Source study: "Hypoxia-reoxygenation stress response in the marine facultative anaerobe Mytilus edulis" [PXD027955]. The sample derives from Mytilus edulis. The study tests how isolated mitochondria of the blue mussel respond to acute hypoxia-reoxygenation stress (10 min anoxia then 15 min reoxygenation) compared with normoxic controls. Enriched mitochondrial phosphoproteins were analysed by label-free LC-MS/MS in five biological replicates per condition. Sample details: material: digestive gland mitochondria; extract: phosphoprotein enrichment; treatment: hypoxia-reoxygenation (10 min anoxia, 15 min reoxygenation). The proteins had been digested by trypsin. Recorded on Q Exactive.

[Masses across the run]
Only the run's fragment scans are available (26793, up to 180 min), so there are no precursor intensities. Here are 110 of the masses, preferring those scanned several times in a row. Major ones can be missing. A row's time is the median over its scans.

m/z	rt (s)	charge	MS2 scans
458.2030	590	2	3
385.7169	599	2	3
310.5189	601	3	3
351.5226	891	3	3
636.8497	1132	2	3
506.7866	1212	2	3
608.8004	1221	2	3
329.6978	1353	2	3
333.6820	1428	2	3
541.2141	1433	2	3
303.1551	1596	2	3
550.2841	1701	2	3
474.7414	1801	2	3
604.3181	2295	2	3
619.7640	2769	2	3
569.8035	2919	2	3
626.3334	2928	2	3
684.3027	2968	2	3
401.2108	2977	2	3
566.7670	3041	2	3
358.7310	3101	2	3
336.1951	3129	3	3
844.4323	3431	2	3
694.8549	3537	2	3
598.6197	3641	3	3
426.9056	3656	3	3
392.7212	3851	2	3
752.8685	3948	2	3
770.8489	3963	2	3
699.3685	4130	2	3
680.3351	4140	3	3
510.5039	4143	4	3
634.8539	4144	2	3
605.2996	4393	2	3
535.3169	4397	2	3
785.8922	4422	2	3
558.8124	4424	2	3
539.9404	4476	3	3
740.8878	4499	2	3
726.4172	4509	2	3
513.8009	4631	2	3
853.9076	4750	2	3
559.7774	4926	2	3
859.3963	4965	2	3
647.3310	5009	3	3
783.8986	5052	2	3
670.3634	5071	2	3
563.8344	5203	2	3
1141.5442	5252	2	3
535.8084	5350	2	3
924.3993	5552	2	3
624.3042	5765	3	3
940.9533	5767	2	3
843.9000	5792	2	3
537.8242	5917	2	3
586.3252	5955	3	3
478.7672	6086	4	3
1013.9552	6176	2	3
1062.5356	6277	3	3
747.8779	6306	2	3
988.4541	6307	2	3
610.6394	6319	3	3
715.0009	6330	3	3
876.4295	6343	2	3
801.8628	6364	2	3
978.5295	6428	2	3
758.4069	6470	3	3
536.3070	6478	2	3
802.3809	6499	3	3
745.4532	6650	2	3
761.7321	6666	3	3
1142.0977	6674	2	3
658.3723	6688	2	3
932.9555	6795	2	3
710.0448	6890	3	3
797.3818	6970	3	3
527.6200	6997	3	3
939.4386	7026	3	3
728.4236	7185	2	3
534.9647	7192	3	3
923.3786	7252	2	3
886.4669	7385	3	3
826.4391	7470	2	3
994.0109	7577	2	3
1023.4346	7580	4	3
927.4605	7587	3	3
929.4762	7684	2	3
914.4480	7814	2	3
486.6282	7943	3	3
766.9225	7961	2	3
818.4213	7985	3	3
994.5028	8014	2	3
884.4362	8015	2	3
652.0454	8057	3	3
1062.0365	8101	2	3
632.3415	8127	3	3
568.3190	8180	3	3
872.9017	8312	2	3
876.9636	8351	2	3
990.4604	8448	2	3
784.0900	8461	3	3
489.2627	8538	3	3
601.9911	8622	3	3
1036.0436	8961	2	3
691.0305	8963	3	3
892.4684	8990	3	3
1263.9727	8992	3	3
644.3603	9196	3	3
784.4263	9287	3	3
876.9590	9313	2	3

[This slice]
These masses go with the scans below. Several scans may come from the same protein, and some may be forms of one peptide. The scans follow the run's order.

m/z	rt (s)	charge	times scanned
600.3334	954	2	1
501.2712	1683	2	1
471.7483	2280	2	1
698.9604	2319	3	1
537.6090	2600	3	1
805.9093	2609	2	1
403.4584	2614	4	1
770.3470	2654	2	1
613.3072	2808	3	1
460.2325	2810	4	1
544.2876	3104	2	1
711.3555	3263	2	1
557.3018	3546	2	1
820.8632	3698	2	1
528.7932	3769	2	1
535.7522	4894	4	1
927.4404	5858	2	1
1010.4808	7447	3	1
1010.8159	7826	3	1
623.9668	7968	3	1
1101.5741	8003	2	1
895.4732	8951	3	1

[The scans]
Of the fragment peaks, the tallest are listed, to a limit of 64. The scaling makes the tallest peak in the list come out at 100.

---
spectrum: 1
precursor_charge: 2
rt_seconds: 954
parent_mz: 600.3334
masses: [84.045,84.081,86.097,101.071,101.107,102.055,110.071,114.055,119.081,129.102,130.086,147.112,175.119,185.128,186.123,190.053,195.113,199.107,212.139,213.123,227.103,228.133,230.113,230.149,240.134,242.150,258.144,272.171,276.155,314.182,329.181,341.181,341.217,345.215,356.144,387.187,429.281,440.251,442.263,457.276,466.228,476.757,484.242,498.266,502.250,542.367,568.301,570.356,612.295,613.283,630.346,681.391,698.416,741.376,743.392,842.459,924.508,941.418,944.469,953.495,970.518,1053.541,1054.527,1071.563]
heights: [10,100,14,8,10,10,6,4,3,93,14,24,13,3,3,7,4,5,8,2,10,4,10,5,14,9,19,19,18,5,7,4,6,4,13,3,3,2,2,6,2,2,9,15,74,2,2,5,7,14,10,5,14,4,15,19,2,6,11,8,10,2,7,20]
Assignments:
y1 +K: 147.112
y7: 842.459
y8 +Q: 970.518
y9 +T: 1071.563
b2 +KT: 230.149
b9: 1053.541
y1-H2O: 129.102
y1-NH3: 130.086
y2-NH3: 258.144
y8-NH3: 953.495
y9-NH3: 1054.527
b2-H2O: 212.139
b2-NH3: 213.123
b3-NH3: 341.181
a1: 101.107
immonium Q-NH3: 84.045
immonium K-NH3: 84.081
immonium L/I: 86.097
immonium Q: 101.071
Top hit: KTQNGPWLQK (prob. 70%)

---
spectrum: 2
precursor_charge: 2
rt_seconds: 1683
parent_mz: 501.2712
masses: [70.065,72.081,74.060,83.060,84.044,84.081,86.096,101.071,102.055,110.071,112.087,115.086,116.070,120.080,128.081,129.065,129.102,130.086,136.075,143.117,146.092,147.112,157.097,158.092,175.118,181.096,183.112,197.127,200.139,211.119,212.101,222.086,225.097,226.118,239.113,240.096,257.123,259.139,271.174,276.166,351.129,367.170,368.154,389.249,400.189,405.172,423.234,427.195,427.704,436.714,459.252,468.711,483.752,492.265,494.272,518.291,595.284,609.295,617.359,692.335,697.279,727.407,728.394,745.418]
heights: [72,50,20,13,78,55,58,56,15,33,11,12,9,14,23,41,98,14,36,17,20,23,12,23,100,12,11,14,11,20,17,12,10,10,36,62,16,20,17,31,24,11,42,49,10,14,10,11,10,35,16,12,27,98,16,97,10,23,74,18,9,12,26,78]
Assignments:
y1 +R: 175.118
y2 +T: 276.166
y3 +L: 389.249
y4 +E: 518.291
y5 +V: 617.359
y6 +Q: 745.418
b2 +QQ: 257.123
y1-NH3: 158.092
y2-NH3: 259.139
y6-H2O: 727.407
y6-NH3: 728.394
b2-H2O: 239.113
b2-NH3: 240.096
b3-H2O: 367.170
b3-NH3: 368.154
b5-H2O: 595.284
a1: 101.071
parent-H2O^2: 492.265
immonium V: 72.081
immonium T: 74.060
immonium E-H2O: 84.044
immonium L/I: 86.096
immonium E: 102.055
immonium R-NH3: 112.087
Top hit: QQQVELTR (prob. 99%)

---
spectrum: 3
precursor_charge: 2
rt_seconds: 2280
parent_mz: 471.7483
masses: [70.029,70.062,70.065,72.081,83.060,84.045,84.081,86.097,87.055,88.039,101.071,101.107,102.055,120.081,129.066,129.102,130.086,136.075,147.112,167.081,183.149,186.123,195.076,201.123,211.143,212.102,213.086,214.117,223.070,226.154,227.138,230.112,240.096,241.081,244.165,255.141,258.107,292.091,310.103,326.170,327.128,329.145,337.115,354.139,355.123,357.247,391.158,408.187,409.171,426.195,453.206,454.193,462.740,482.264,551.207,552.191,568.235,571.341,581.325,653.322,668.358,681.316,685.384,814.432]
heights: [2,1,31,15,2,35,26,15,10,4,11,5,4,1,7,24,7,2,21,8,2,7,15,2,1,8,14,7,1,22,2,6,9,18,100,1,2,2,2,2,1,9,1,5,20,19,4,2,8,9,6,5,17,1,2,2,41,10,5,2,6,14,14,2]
Assignments:
y1 +K: 147.112
y2 +P: 244.165
y3 +L: 357.247
y5 +VD: 571.341
y6 +N: 685.384
y7 +E: 814.432
b2 +QE: 258.107
y1-H2O: 129.102
y1-NH3: 130.086
y2-H2O: 226.154
y2-NH3: 227.138
y6-NH3: 668.358
b2-H2O: 240.096
b2-NH3: 241.081
b3-H2O: 354.139
b3-NH3: 355.123
b4-H2O: 453.206
b4-NH3: 454.193
b5-H2O: 568.235
b6-H2O: 681.316
a1: 101.071
a2: 230.112
parent-H2O^2: 462.740
internal-LP-CO: 183.149
internal-NV-CO: 186.123
internal-LP: 211.143
internal-NV: 214.117
internal-DLP: 326.170
internal-NVD: 329.145
immonium P: 70.065
immonium V: 72.081
immonium E-H2O: 84.045
immonium K-NH3: 84.081
immonium L/I: 86.097
immonium N: 87.055
immonium D: 88.039
immonium K: 101.107
immonium E: 102.055
Top hit: QENVDLPK (prob. 99%)

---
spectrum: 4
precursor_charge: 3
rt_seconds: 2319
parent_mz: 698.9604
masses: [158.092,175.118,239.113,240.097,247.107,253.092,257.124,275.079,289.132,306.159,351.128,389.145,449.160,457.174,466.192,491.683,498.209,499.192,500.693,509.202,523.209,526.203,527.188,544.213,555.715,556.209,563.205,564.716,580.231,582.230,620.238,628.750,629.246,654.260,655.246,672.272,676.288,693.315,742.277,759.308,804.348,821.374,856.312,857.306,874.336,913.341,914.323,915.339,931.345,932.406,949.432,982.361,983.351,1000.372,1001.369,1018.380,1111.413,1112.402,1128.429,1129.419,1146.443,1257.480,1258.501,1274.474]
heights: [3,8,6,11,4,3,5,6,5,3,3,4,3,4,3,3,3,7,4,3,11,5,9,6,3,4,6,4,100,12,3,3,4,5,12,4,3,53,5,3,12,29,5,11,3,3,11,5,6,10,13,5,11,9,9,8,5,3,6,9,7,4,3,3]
Assignments:
y1 +R: 175.118
y2 +M: 306.159
y3 +C(cam): 466.192
y4 +G: 523.209
y5 +G: 580.231
y6 +I: 693.315
y7 +Q: 821.374
y8 +Q: 949.432
b4: 544.213
b5 +Q: 672.272
b6 +S: 759.308
b7 +D: 874.336
b8 +G: 931.345
b9 +S: 1018.380
b10 +Q: 1146.443
y1-NH3: 158.092
y2-NH3: 289.132
y3-NH3: 449.160
y5-NH3: 563.205
y6-NH3: 676.288
y7-NH3: 804.348
y8-NH3: 932.406
b3-H2O: 389.145
b4-H2O: 526.203
b4-NH3: 527.188
b5-H2O: 654.260
b5-NH3: 655.246
b6-NH3: 742.277
b7-H2O: 856.312
b7-NH3: 857.306
b8-H2O: 913.341
b8-NH3: 914.323
b8-H2O^2: 457.174
b9-H2O: 1000.372
b9-H2O^2: 500.693
b10-H2O: 1128.429
b10-NH3: 1129.419
b10-H2O^2: 564.716
b11-NH3: 1257.480
b11-H2O^2: 628.750
b11-NH3^2: 629.246
internal-DH: 253.092
internal-QQ: 257.124
internal-GGC(cam): 275.079
b9-H2O+i: 1001.369
Top hit: QYDHQSDGSQQQIGGC(cam)MR (prob. 99%)

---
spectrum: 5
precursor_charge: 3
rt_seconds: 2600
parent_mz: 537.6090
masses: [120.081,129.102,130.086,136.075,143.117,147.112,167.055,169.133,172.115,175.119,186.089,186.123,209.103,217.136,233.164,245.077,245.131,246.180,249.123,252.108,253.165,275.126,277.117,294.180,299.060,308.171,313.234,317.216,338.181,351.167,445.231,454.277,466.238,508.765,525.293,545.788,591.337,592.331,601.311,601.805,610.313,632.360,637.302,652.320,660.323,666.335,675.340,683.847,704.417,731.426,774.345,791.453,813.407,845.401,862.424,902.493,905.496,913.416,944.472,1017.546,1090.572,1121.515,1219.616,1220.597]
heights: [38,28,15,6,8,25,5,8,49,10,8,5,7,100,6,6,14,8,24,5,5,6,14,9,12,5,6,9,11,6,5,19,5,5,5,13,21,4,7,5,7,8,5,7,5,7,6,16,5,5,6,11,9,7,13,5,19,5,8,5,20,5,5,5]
Assignments:
y1 +K: 147.112
y2 +V: 246.180
y3 +A: 317.216
y4 +H: 454.277
y5 +H: 591.337
y6 +I: 704.417
y7 +S: 791.453
y8 +N: 905.496
y10 +GQ: 1090.572
y10^2: 545.788
y11 +E: 1219.616
y11^2: 610.313
y12^2 +F: 683.847
b2 +MI: 245.131
y1-H2O: 129.102
y1-NH3: 130.086
y9-NH3^2: 508.765
y11-H2O^2: 601.311
y11-NH3^2: 601.805
y12-NH3^2: 675.340
a2: 217.136
internal-GQ: 186.089
internal-HA: 209.103
internal-FE-CO: 249.123
internal-HH: 275.126
internal-FE: 277.117
internal-HAV: 308.171
internal-SIH: 338.181
internal-HHAV: 445.231
immonium F: 120.081
Top hit: MIFEGQNSIHHAVK (prob. 99%)

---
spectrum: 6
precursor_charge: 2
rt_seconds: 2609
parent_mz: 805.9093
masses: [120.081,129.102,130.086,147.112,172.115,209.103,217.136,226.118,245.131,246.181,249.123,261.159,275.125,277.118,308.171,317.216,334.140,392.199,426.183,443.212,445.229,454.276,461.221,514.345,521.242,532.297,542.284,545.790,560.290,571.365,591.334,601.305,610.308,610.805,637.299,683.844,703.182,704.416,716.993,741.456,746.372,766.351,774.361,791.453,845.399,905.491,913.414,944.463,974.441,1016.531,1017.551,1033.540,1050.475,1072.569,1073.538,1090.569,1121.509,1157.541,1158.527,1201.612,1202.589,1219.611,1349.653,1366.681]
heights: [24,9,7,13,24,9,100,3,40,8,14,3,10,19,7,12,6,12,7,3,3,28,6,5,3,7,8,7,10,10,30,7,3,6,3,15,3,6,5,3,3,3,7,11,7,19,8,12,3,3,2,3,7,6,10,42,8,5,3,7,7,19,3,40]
The same neutral mass as scan 5, at another charge and at about the same time. Shared peaks include that scan's y6, y7, y8, y10, y10^2, y11, y11^2 and y12^2.
Assignments:
y1 +K: 147.112
y2 +V: 246.181
y3 +A: 317.216
y4 +H: 454.276
y5 +H: 591.334
y6 +I: 704.416
y7 +S: 791.453
y8 +N: 905.491
y10 +GQ: 1090.569
y10^2: 545.790
y11 +E: 1219.611
y11^2: 610.308
y12 +F: 1366.681
y12^2: 683.844
b2 +MI: 245.131
b3 +F: 392.199
b4 +E: 521.242
b10: 1157.541
y1-H2O: 129.102
y1-NH3: 130.086
y9-NH3: 1016.531
y10-H2O: 1072.569
y10-NH3: 1073.538
y11-H2O: 1201.612
y11-NH3: 1202.589
y11-H2O^2: 601.305
y12-NH3: 1349.653
a2: 217.136
internal-HA: 209.103
internal-FE-CO: 249.123
internal-IF: 261.159
internal-HH: 275.125
internal-FE: 277.118
internal-HAV: 308.171
internal-FEG: 334.140
internal-HHAV: 445.229
immonium F: 120.081
Top hit: MIFEGQNSIHHAVK (prob. 99%)

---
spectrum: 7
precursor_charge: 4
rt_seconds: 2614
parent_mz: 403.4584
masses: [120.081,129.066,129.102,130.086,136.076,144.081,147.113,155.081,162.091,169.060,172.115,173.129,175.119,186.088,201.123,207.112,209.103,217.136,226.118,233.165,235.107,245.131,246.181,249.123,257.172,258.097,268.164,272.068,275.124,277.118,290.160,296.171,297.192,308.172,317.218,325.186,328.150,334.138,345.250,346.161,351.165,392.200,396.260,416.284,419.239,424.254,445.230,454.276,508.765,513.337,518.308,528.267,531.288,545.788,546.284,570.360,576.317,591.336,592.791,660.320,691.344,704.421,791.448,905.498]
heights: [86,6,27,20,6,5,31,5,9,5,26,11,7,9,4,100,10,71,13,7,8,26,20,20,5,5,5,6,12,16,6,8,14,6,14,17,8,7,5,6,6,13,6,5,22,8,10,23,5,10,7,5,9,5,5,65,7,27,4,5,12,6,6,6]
The same neutral mass as scan 6, at another charge and at about the same time. The peaks in common include scan 6's y2, y3, y4, y5, y6, y7, y8 and y10^2.
Assignments:
y1 +K: 147.113
y2 +V: 246.181
y3 +A: 317.218
y4 +H: 454.276
y5 +H: 591.336
y5^2: 296.171
y6 +I: 704.421
y7 +S: 791.448
y8 +N: 905.498
y10^2 +GQ: 545.788
b2 +MI: 245.131
b3 +F: 392.200
y1-H2O: 129.102
y1-NH3: 130.086
y9-NH3^2: 508.765
a2: 217.136
internal-HAV: 308.172
internal-FEG: 334.138
internal-HHA: 346.161
internal-HHAV: 445.230
immonium F: 120.081
Top hit: MIFEGQNSIHHAVK (prob. 99%)
Probably co-isolated: SFGPAVVK (2+, m/z 402.73): b2 235.107, y3 345.250, y4 416.284, y5 513.337, y6 570.360

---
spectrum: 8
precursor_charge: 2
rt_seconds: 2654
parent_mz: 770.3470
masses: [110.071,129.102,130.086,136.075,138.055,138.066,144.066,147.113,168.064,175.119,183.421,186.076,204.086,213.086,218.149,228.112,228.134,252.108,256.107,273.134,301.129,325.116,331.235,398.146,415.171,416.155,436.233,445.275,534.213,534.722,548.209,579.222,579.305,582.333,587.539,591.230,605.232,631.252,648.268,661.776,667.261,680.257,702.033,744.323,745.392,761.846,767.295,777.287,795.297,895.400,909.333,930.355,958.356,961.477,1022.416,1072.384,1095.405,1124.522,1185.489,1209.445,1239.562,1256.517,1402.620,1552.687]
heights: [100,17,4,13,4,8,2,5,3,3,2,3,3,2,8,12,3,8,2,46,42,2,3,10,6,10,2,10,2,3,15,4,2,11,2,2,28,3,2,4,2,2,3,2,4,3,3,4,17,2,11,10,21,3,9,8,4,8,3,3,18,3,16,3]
Assignments:
y1 +K: 147.113
y4 +QGL: 445.275
y5 +H: 582.333
y12: 1402.620
b8: 958.356
b9 +H: 1095.405
b9^2: 548.209
y1-H2O: 129.102
y1-NH3: 130.086
a8: 930.355
immonium H: 110.071
Top hit: HLDESESC(cam)HQGLK (prob. 35%)

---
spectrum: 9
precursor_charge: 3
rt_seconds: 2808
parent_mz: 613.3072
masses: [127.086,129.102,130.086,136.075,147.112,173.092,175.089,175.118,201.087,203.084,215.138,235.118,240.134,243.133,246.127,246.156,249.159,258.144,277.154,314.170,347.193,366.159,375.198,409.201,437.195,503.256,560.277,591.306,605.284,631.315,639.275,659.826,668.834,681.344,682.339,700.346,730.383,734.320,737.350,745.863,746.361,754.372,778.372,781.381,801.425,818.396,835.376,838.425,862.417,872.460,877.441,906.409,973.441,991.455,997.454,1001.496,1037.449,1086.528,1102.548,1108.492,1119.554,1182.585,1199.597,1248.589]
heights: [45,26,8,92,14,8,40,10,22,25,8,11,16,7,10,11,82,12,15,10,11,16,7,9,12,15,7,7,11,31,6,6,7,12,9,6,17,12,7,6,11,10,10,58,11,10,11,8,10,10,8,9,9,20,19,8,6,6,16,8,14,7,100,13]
Assignments:
y1 +K: 147.112
y3 +AE: 347.193
y5 +EE: 605.284
y6 +E: 734.320
y7 +K: 862.417
y8 +E: 991.455
y9 +K: 1119.554
y9^2: 560.277
y10 +E: 1248.589
y11^2 +I: 681.344
y12^2 +E: 745.863
y13^2 +A: 781.381
b2 +YI: 277.154
b12^2: 746.361
y1-H2O: 129.102
y1-NH3: 130.086
y2-H2O: 258.144
y8-H2O: 973.441
b12-H2O^2: 737.350
a2: 249.159
internal-AE-CO: 173.092
internal-AE: 201.087
internal-EI-CO: 215.138
internal-EI: 243.133
internal-IAE: 314.170
immonium Y: 136.075
Top hit: YIAEIEKEKEEEAEK (prob. 99%)

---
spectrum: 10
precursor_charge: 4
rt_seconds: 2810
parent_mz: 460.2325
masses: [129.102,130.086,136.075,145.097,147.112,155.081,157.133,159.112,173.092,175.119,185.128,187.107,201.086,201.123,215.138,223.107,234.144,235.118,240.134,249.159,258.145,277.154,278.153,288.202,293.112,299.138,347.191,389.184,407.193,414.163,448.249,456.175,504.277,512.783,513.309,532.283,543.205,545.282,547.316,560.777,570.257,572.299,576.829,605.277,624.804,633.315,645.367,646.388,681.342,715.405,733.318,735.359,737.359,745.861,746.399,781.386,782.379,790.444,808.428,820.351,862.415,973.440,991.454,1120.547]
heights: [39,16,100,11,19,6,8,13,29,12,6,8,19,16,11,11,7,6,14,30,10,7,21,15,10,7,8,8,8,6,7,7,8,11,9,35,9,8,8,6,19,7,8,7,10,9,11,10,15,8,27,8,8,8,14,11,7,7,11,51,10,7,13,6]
Same neutral mass as scan 9, in a different charge state and at about the same time. Recurring here: that scan's y1, y3, y5, y7, y8, y11^2, y12^2 and y13^2.
Assignments:
y1 +K: 147.112
y3 +AE: 347.191
y5 +EE: 605.277
y7 +KE: 862.415
y8 +E: 991.454
y10^2 +EK: 624.804
y11^2 +I: 681.342
y12^2 +E: 745.861
y13^2 +A: 781.386
b2 +YI: 277.154
y1-H2O: 129.102
y1-NH3: 130.086
y2-H2O: 258.145
y8-H2O: 973.440
b12-H2O^2: 737.359
a2: 249.159
immonium Y: 136.075
Top hit: YIAEIEKEKEEEAEK (prob. 99%)

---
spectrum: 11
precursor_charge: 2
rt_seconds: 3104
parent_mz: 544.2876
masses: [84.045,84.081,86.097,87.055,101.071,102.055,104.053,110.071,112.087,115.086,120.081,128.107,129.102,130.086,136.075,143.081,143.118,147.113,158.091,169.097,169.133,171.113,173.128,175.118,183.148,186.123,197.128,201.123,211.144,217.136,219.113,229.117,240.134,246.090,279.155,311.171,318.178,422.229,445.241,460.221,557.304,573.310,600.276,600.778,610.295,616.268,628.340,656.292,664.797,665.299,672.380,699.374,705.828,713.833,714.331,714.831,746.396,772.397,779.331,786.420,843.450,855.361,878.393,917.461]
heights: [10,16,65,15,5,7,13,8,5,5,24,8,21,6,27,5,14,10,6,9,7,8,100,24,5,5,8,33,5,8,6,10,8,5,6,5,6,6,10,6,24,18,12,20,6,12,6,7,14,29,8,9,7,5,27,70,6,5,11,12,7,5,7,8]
Assignments:
y1 +R: 175.118
y4 +NNG: 460.221
y5 +L: 573.310
y6 +V: 672.380
y7 +N: 786.420
y8 +M: 917.461
b2 +VA: 171.113
y1-NH3: 158.091
a2: 143.118
immonium L/I: 86.097
immonium N: 87.055
immonium M: 104.053
immonium R-NH3: 112.087
Top hit: VAMNVLNNGR (prob. 99%)

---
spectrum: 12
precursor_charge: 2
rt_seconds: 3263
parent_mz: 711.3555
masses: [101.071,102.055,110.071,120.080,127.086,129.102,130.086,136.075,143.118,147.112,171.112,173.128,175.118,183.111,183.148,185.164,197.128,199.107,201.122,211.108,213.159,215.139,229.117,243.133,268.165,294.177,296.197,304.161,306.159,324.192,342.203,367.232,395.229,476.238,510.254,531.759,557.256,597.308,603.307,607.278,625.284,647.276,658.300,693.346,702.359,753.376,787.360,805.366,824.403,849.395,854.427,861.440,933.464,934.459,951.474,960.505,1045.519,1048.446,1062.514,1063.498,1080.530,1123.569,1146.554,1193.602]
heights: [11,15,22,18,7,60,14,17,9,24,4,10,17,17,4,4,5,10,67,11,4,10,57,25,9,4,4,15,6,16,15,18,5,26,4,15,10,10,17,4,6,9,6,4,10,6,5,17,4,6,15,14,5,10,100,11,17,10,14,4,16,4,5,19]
Assignments:
y1 +K: 147.112
y2 +F: 294.177
y3 +T: 395.229
y4 +D: 510.254
y5 +D: 625.284
y6 +K: 753.376
y7 +T: 854.427
y8 +P: 951.474
y8^2: 476.238
y9 +E: 1080.530
y10 +L: 1193.602
y10^2: 597.308
b2 +EV: 229.117
b3 +L: 342.203
y1-H2O: 129.102
y1-NH3: 130.086
y5-H2O: 607.278
y8-H2O: 933.464
y8-NH3: 934.459
y9-H2O: 1062.514
y9-NH3: 1063.498
y9-H2O^2: 531.759
b2-H2O: 211.108
b3-H2O: 324.192
a1: 102.055
a2: 201.122
parent-H2O^2: 702.359
internal-PT-CO: 171.112
internal-VL-CO: 185.164
internal-PT: 199.107
internal-VL: 213.159
internal-LE-CO: 215.139
internal-LE: 243.133
internal-PTKDD: 557.256
internal-PTKDDT: 658.300
immonium F: 120.080
Top hit: EVLEPTKDDTFK (prob. 90%)

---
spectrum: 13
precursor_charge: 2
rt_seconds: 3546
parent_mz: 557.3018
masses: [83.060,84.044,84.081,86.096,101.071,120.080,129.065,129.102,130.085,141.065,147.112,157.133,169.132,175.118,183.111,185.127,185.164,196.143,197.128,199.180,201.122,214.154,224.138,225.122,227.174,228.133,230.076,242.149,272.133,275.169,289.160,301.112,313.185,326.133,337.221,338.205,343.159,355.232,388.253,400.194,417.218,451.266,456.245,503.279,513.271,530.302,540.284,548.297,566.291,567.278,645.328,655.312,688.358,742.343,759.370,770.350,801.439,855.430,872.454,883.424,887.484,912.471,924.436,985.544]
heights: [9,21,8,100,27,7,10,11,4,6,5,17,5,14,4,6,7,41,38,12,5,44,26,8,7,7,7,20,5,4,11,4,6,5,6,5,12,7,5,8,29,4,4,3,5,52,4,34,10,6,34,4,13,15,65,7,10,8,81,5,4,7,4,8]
Assignments:
y1 +R: 175.118
y2 +N: 289.160
y3 +Q: 417.218
y4 +I: 530.302
y5 +D: 645.328
y6 +N: 759.370
y7 +L: 872.454
y8 +L: 985.544
b2 +QL: 242.149
b3 +L: 355.232
y2-NH3: 272.133
y3-NH3: 400.194
y4-NH3: 513.271
y6-NH3: 742.343
y7-NH3: 855.430
b2-H2O: 224.138
b2-NH3: 225.122
b3-H2O: 337.221
b3-NH3: 338.205
b4-H2O: 451.266
b5-H2O: 566.291
b5-NH3: 567.278
a1: 101.071
a2: 214.154
parent-H2O^2: 548.297
internal-LL-CO: 199.180
internal-LL: 227.174
internal-LN: 228.133
internal-ND: 230.076
internal-LND: 343.159
internal-LLND: 456.245
immonium Q-NH3: 84.044
immonium L/I: 86.096
Top hit: QLLNDIQNR (prob. 99%)

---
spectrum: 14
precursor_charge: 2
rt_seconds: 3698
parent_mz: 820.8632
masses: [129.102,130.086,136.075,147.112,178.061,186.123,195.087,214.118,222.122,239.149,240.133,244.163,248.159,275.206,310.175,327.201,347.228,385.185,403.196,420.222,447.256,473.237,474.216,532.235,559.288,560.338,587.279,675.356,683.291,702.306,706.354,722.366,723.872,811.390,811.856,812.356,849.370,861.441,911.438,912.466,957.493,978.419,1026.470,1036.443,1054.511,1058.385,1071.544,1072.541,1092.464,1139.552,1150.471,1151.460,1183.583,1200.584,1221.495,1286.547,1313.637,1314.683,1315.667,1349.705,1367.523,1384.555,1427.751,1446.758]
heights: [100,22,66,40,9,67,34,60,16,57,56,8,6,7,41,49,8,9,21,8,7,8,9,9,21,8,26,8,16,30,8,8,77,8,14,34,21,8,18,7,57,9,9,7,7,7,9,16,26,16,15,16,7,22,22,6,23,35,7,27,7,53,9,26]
Assignments:
y1 +K: 147.112
y2 +Y: 310.175
y3 +Y: 473.237
y4 +N: 587.279
y5 +D: 702.306
y6 +F: 849.370
y7 +E: 978.419
y8 +N: 1092.464
y9 +E: 1221.495
y10 +Y: 1384.555
b3 +QKY: 420.222
y1-H2O: 129.102
y1-NH3: 130.086
y10-NH3: 1367.523
b2-H2O: 239.149
b2-NH3: 240.133
b3-NH3: 403.196
b4-NH3: 532.235
b8-H2O: 1036.443
b9-H2O: 1150.471
b9-NH3: 1151.460
parent-H2O^2: 811.856
parent-NH3^2: 812.356
immonium Y: 136.075
Top hit: QKYENEFDNYYK (prob. 99%)

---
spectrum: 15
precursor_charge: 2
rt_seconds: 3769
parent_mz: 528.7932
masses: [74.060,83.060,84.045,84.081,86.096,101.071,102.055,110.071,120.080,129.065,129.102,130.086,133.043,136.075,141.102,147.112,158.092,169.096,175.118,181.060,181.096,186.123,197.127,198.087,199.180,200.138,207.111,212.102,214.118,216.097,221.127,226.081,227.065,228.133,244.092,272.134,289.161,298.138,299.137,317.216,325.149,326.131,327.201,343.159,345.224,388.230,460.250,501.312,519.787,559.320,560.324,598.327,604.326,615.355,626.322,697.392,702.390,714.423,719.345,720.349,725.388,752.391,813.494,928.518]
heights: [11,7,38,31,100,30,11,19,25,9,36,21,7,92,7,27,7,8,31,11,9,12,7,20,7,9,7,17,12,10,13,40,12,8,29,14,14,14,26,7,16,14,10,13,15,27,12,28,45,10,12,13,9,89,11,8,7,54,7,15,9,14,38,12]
Assignments:
y1 +R: 175.118
y2 +N: 289.161
y3 +V: 388.230
y4 +L: 501.312
y5 +N: 615.355
y6 +V: 714.423
y7 +V: 813.494
y8 +D: 928.518
b2 +QD: 244.092
b3 +V: 343.159
y1-NH3: 158.092
y2-NH3: 272.134
y5-NH3: 598.327
y6-NH3: 697.392
b2-H2O: 226.081
b2-NH3: 227.065
b3-H2O: 325.149
b3-NH3: 326.131
a1: 101.071
a2: 216.097
parent-H2O^2: 519.787
internal-VN-CO: 186.123
internal-NL-CO: 200.138
internal-VN: 214.118
internal-NL: 228.133
internal-VNL: 327.201
immonium Q-NH3: 84.045
immonium L/I: 86.096
Top hit: QDVVNLVNR (prob. 99%)

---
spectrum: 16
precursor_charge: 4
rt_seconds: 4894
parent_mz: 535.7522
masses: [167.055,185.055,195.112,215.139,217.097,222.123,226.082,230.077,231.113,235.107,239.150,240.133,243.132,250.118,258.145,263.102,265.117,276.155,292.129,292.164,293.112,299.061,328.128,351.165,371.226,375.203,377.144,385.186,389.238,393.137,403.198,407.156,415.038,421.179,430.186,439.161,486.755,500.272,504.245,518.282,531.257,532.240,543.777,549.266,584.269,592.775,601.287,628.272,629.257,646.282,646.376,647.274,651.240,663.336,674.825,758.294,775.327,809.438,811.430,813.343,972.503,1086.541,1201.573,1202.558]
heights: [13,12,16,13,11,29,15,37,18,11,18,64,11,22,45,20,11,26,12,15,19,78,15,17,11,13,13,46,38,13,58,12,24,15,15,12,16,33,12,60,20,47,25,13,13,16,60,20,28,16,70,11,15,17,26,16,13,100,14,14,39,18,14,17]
Against scan 14, the neutral mass is about 499.27 Da heavier. Moved by the same mass: that scan's y1 to 646.376 (y5 here), y2 to 809.438 (y6 here), y3 to 972.503 (y7 here), y4 to 1086.541 (y8 here), y5 to 1201.573 (y9 here).
Assignments:
y2 +EK: 276.155
y3 +L: 389.238
y4 +E: 518.282
y5 +K: 646.376
y6 +Y: 809.438
y7 +Y: 972.503
y7^2: 486.755
y8 +N: 1086.541
y8^2: 543.777
y9 +D: 1201.573
y9^2: 601.287
y10^2 +F: 674.825
b4: 549.266
y2-H2O: 258.145
y3-H2O: 371.226
y4-H2O: 500.272
y9-NH3^2: 592.775
b2-H2O: 239.150
b2-NH3: 240.133
b3-NH3: 403.198
b4-NH3: 532.240
b5-NH3: 646.282
b6-NH3: 775.327
internal-EL-CO: 215.139
internal-DN: 230.077
internal-FD-CO: 235.107
internal-EL: 243.132
internal-FD: 263.102
internal-YE-CO: 265.117
internal-KY: 292.164
internal-YE: 293.112
internal-FDN: 377.144
internal-DNY: 393.137
internal-YEN: 407.156
internal-YYKE: 584.269
Top hit: QKYENEFDNYYKELEK (prob. 99%)

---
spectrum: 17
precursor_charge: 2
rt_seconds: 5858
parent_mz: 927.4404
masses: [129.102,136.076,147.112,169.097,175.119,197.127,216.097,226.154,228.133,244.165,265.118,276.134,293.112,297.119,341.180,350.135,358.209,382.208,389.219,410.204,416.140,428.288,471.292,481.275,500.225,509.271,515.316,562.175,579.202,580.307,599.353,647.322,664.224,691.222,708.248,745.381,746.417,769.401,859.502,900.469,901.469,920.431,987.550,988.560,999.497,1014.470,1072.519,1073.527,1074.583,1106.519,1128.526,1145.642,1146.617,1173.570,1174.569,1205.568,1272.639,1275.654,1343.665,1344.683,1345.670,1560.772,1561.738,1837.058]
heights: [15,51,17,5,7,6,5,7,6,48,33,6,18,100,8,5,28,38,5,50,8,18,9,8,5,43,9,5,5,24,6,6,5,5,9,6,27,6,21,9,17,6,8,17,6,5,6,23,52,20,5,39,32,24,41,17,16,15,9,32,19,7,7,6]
Assignments:
y1 +K: 147.112
y2 +P: 244.165
y3 +N: 358.209
y4 +L: 471.292
y5 +Q: 599.353
y6 +F: 746.417
y7 +I: 859.502
y8 +Q: 987.550
y9 +S: 1074.583
y10 +A: 1145.642
y14: 1560.772
b2 +YE: 293.112
b3 +G: 350.135
b5 +DN: 579.202
b6 +E: 708.248
y1-H2O: 129.102
y2-H2O: 226.154
y3-NH3: 341.180
b5-NH3: 562.175
b6-NH3: 691.222
a2: 265.118
internal-QIF: 389.219
internal-EGDN: 416.140
immonium Y: 136.076
y8+i: 988.560
Top hit: YEGDNEASQIFQLNPK with an M+1 precursor (prob. 99%)

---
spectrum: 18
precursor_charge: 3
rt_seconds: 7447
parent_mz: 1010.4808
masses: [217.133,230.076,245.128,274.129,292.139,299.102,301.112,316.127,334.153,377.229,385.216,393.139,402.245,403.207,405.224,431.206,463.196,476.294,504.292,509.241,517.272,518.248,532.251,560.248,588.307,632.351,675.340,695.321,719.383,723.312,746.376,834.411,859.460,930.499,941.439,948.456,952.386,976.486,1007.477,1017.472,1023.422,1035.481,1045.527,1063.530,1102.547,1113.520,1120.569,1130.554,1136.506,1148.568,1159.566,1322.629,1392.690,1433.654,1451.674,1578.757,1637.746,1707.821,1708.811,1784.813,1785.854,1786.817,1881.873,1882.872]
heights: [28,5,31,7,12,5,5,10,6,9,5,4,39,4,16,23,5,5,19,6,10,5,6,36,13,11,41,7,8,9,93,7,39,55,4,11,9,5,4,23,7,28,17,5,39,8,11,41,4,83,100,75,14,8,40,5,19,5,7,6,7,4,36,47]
Assignments:
y3 +NIR: 402.245
y4 +D: 517.272
y5 +A: 588.307
y6 +S: 675.340
y7 +A: 746.376
y8 +I: 859.460
y9 +A: 930.499
y10 +D: 1045.527
y11 +G: 1102.547
y12 +G: 1159.566
y13 +Y: 1322.629
y14 +E: 1451.674
y15 +W: 1637.746
y16 +F: 1784.813
y17 +P: 1881.873
y17^2: 941.439
b3 +GPH: 292.139
b4 +L: 405.224
b5 +V: 504.292
b6 +Q: 632.351
b7 +S: 719.383
b8 +D: 834.411
b9 +N: 948.456
b10 +S: 1035.481
b10^2: 518.248
b11 +I: 1148.568
b13 +PF: 1392.690
b14 +W: 1578.757
b15 +E: 1707.821
y3-NH3: 385.216
y14-H2O: 1433.654
b3-H2O: 274.129
b10-H2O: 1017.472
b10-H2O^2: 509.241
b11-H2O: 1130.554
a4: 377.229
a5: 476.294
a11: 1120.569
internal-PF-CO: 217.133
internal-DN: 230.076
internal-PF: 245.128
internal-ADN: 301.112
internal-WE: 316.127
internal-FW: 334.153
internal-YGGD: 393.139
internal-PFW: 431.206
internal-FWE: 463.196
internal-PFWE: 560.248
internal-PFWEY: 723.312
b15+i: 1708.811
y17+i: 1882.872
Top hit: GPHLVQSDNSIPFWEYGGDAIASADNIR (prob. 99%)

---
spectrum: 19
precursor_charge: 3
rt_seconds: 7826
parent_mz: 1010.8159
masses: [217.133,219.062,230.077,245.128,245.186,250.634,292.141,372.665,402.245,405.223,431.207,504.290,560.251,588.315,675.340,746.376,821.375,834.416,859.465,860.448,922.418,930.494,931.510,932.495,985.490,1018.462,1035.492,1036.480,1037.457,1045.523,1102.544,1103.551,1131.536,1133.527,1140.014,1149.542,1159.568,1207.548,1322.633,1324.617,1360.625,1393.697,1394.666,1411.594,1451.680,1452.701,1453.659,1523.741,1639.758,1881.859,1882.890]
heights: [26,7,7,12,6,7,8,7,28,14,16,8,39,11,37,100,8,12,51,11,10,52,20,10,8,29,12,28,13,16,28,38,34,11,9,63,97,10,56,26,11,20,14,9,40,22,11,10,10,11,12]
Compared with scan 18, the neutral mass is about 1.01 Da heavier. Recurring here: that scan's y8, y9, y10, y11, y12, y13, y14 and y17. Moved by the same mass: that scan's b10 to 1036.480, b13 to 1393.697.
Assignments:
y3 +NIR: 402.245
y5 +AD: 588.315
y6 +S: 675.340
y7 +A: 746.376
y8 +I: 859.465
y9 +A: 930.494
y10 +D: 1045.523
y11 +G: 1102.544
y12 +G: 1159.568
y13 +Y: 1322.633
y14 +E: 1451.680
y17 +PFW: 1881.859
b3 +GPH: 292.141
b4 +L: 405.223
b5 +V: 504.290
b8 +QSD: 834.416
b10 +N(deam)S: 1036.480
b11 +I: 1149.542
b13 +PF: 1393.697
b10-H2O: 1018.462
b11-H2O: 1131.536
internal-PF-CO: 217.133
internal-DN: 230.077
internal-PF: 245.128
internal-PFW: 431.207
internal-PFWE: 560.251
y11+i: 1103.551
Top hit: GPHLVQSDN(deam)SIPFWEYGGDAIASADNIR (prob. 85%) or GPHLVQ(deam)SDNSIPFWEYGGDAIASADNIR (prob. 10%)
The peaks do not settle the modification site.

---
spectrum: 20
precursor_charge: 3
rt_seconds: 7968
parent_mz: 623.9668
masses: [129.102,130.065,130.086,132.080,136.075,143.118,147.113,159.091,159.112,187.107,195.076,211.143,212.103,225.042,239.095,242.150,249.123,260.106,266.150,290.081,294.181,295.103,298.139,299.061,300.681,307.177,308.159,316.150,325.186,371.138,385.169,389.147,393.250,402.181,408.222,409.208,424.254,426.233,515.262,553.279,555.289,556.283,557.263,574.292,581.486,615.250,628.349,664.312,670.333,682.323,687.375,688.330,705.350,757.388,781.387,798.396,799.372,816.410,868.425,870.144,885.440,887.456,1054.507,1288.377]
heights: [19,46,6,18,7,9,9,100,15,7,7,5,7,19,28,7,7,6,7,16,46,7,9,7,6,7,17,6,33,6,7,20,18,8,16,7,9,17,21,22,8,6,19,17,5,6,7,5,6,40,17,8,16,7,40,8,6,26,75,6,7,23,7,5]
Assignments:
y1 +K: 147.113
y2 +F: 294.181
y3 +V: 393.250
y4 +C(cam): 553.279
y5 +E: 682.323
y6 +V: 781.387
y7 +S: 868.425
y8 +W: 1054.507
b2 +NP: 212.103
b3 +I: 325.186
b4 +T: 426.233
b6 +FD: 688.330
y1-H2O: 129.102
y1-NH3: 130.086
y5-H2O: 664.312
b2-NH3: 195.076
b3-H2O: 307.177
b3-NH3: 308.159
b4-H2O: 408.222
b4-NH3: 409.208
b5-H2O: 555.289
b5-NH3: 556.283
internal-SV-CO: 159.112
internal-SV: 187.107
internal-PI: 211.143
internal-TF: 249.123
internal-C(cam)V: 260.106
internal-EC(cam): 290.081
internal-SVE-H2O: 298.139
internal-SVE: 316.150
internal-VEC(cam)-H2O: 371.138
internal-VEC(cam): 389.147
immonium W: 159.091
Top hit: NPITFDQWSVEC(cam)VFK (prob. 99%)

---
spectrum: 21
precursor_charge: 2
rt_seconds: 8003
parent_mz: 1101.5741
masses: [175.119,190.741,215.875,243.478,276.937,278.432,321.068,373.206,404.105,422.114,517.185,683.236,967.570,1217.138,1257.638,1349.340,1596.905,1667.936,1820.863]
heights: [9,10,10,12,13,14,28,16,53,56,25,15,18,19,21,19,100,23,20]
Assignments:
y3 +PEK: 373.206
y9: 967.570
y15: 1596.905
y16 +A: 1667.936
b2 +C(cam)C(cam): 321.068
b3 +T: 422.114
b3-H2O: 404.105
b4-H2O: 517.185
Top hit: C(cam)C(cam)TIAPGLFNTPLLASLPEK (prob. 90%)

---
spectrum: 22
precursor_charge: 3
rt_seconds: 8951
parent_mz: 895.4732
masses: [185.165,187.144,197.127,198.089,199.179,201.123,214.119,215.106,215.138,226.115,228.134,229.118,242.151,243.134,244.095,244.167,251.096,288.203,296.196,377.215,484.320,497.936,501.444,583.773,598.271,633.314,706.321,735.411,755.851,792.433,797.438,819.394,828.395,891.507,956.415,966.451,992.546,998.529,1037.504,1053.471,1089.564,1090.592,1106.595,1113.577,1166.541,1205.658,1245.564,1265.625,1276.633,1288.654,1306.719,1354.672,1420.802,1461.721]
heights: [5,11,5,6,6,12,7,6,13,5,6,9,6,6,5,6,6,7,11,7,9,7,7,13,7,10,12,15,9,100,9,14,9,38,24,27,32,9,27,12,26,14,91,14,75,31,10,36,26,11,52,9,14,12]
Assignments:
y2 +IR: 288.203
y6: 735.411
y7 +G: 792.433
y8 +V: 891.507
y9 +T: 992.546
y10 +N: 1106.595
y11 +V: 1205.658
y12 +T: 1306.719
b7: 819.394
b8 +F: 966.451
b9 +A: 1037.504
b10 +E: 1166.541
b10^2: 583.773
b11 +V: 1265.625
b11^2: 633.314
y10-NH3: 1089.564
b13-H2O: 1461.721
internal-IT-CO: 187.144
internal-IT-H2O: 197.127
internal-TV: 201.123
internal-VN: 214.119
internal-IT: 215.138
internal-NL: 228.134
internal-EV: 229.118
internal-LE: 243.134
Top hit: LPHNLEDFAEVITVNTVGSFNVIR (prob. 99%)

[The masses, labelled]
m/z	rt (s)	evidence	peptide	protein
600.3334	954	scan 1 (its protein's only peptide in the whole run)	KTQNGPWLQK (uncertain)	HAT C-terminal dimerisation domain-containing protein (A0A8S3R3B8), if the peptide is right (rests on one peptide)
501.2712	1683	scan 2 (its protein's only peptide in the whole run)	QQQVELTR	CCKAR (A0A8S3VFB1) (rests on one peptide)
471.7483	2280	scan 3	QENVDLPK	LMAN1 (A0A8S3REJ3)
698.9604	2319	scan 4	QYDHQSDGSQQQIGGC(cam)MR	LMAN1 (A0A8S3REJ3)
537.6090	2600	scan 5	MIFEGQNSIHHAVK	LMAN1 (A0A8S3REJ3)
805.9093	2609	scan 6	MIFEGQNSIHHAVK	LMAN1 (A0A8S3REJ3)
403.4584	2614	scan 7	MIFEGQNSIHHAVK	LMAN1 (A0A8S3REJ3)
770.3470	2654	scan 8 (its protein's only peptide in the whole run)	HLDESESC(cam)HQGLK (only a guess)	Uncharacterized protein (A0A8S3UCM7), if the peptide is right (rests on one peptide)
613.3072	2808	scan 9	YIAEIEKEKEEEAEK	Proteasome subunit alpha type (A0A8S3UW39)
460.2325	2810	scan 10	YIAEIEKEKEEEAEK	Proteasome subunit alpha type (A0A8S3UW39)
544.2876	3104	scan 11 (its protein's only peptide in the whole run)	VAMNVLNNGR	Very long-chain specific acyl-CoA dehydrogenase, mitochondrial (A0A8S3T6B8) (rests on one peptide)
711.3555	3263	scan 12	EVLEPTKDDTFK	NBR1 (A0A8S3T7U4)
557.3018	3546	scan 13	QLLNDIQNR	LMAN1 (A0A8S3REJ3)
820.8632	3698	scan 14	QKYENEFDNYYK	LMAN1 (A0A8S3REJ3)
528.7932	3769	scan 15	QDVVNLVNR	LMAN1 (A0A8S3REJ3)
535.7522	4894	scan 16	QKYENEFDNYYKELEK	LMAN1 (A0A8S3REJ3)
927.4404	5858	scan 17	YEGDNEASQIFQLNPK with an M+1 precursor	NBR1 (A0A8S3T7U4)
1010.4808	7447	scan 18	GPHLVQSDNSIPFWEYGGDAIASADNIR	LMAN1 (A0A8S3REJ3)
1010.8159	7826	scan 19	GPHLVQSDN(deam)SIPFWEYGGDAIASADNIR (site uncertain)	LMAN1 (A0A8S3REJ3)
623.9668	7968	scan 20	NPITFDQWSVEC(cam)VFK	LMAN1 (A0A8S3REJ3)
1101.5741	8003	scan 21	C(cam)C(cam)TIAPGLFNTPLLASLPEK	3-hydroxyacyl-CoA dehydrogenase type-2 (A0A8S3SHT2)
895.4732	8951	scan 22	LPHNLEDFAEVITVNTVGSFNVIR	3-hydroxyacyl-CoA dehydrogenase type-2 (A0A8S3SHT2)

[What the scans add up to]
- Scans 3, 4, 5, 6, 7, 13, 14, 15, 16, 18, 19 and 20: 9 peptides of LMAN1 (MEDL_21313, A0A8S3REJ3). These scans cover residues 377-404, 420-434, 498-515, 556-563, 608-623, 654-667, 744-752 and 795-803 of its 855 residues.
- Scans 12 and 17: 2 peptides of NBR1 (MEDL_39668, A0A8S3T7U4). These scans cover residues 14-29 and 345-356 of its 975 residues.
- Scans 21 and 22: 2 peptides of 3-hydroxyacyl-CoA dehydrogenase type-2 (MEDL_30138, A0A8S3SHT2). These scans cover residues 105-128 and 191-210 of its 259 residues.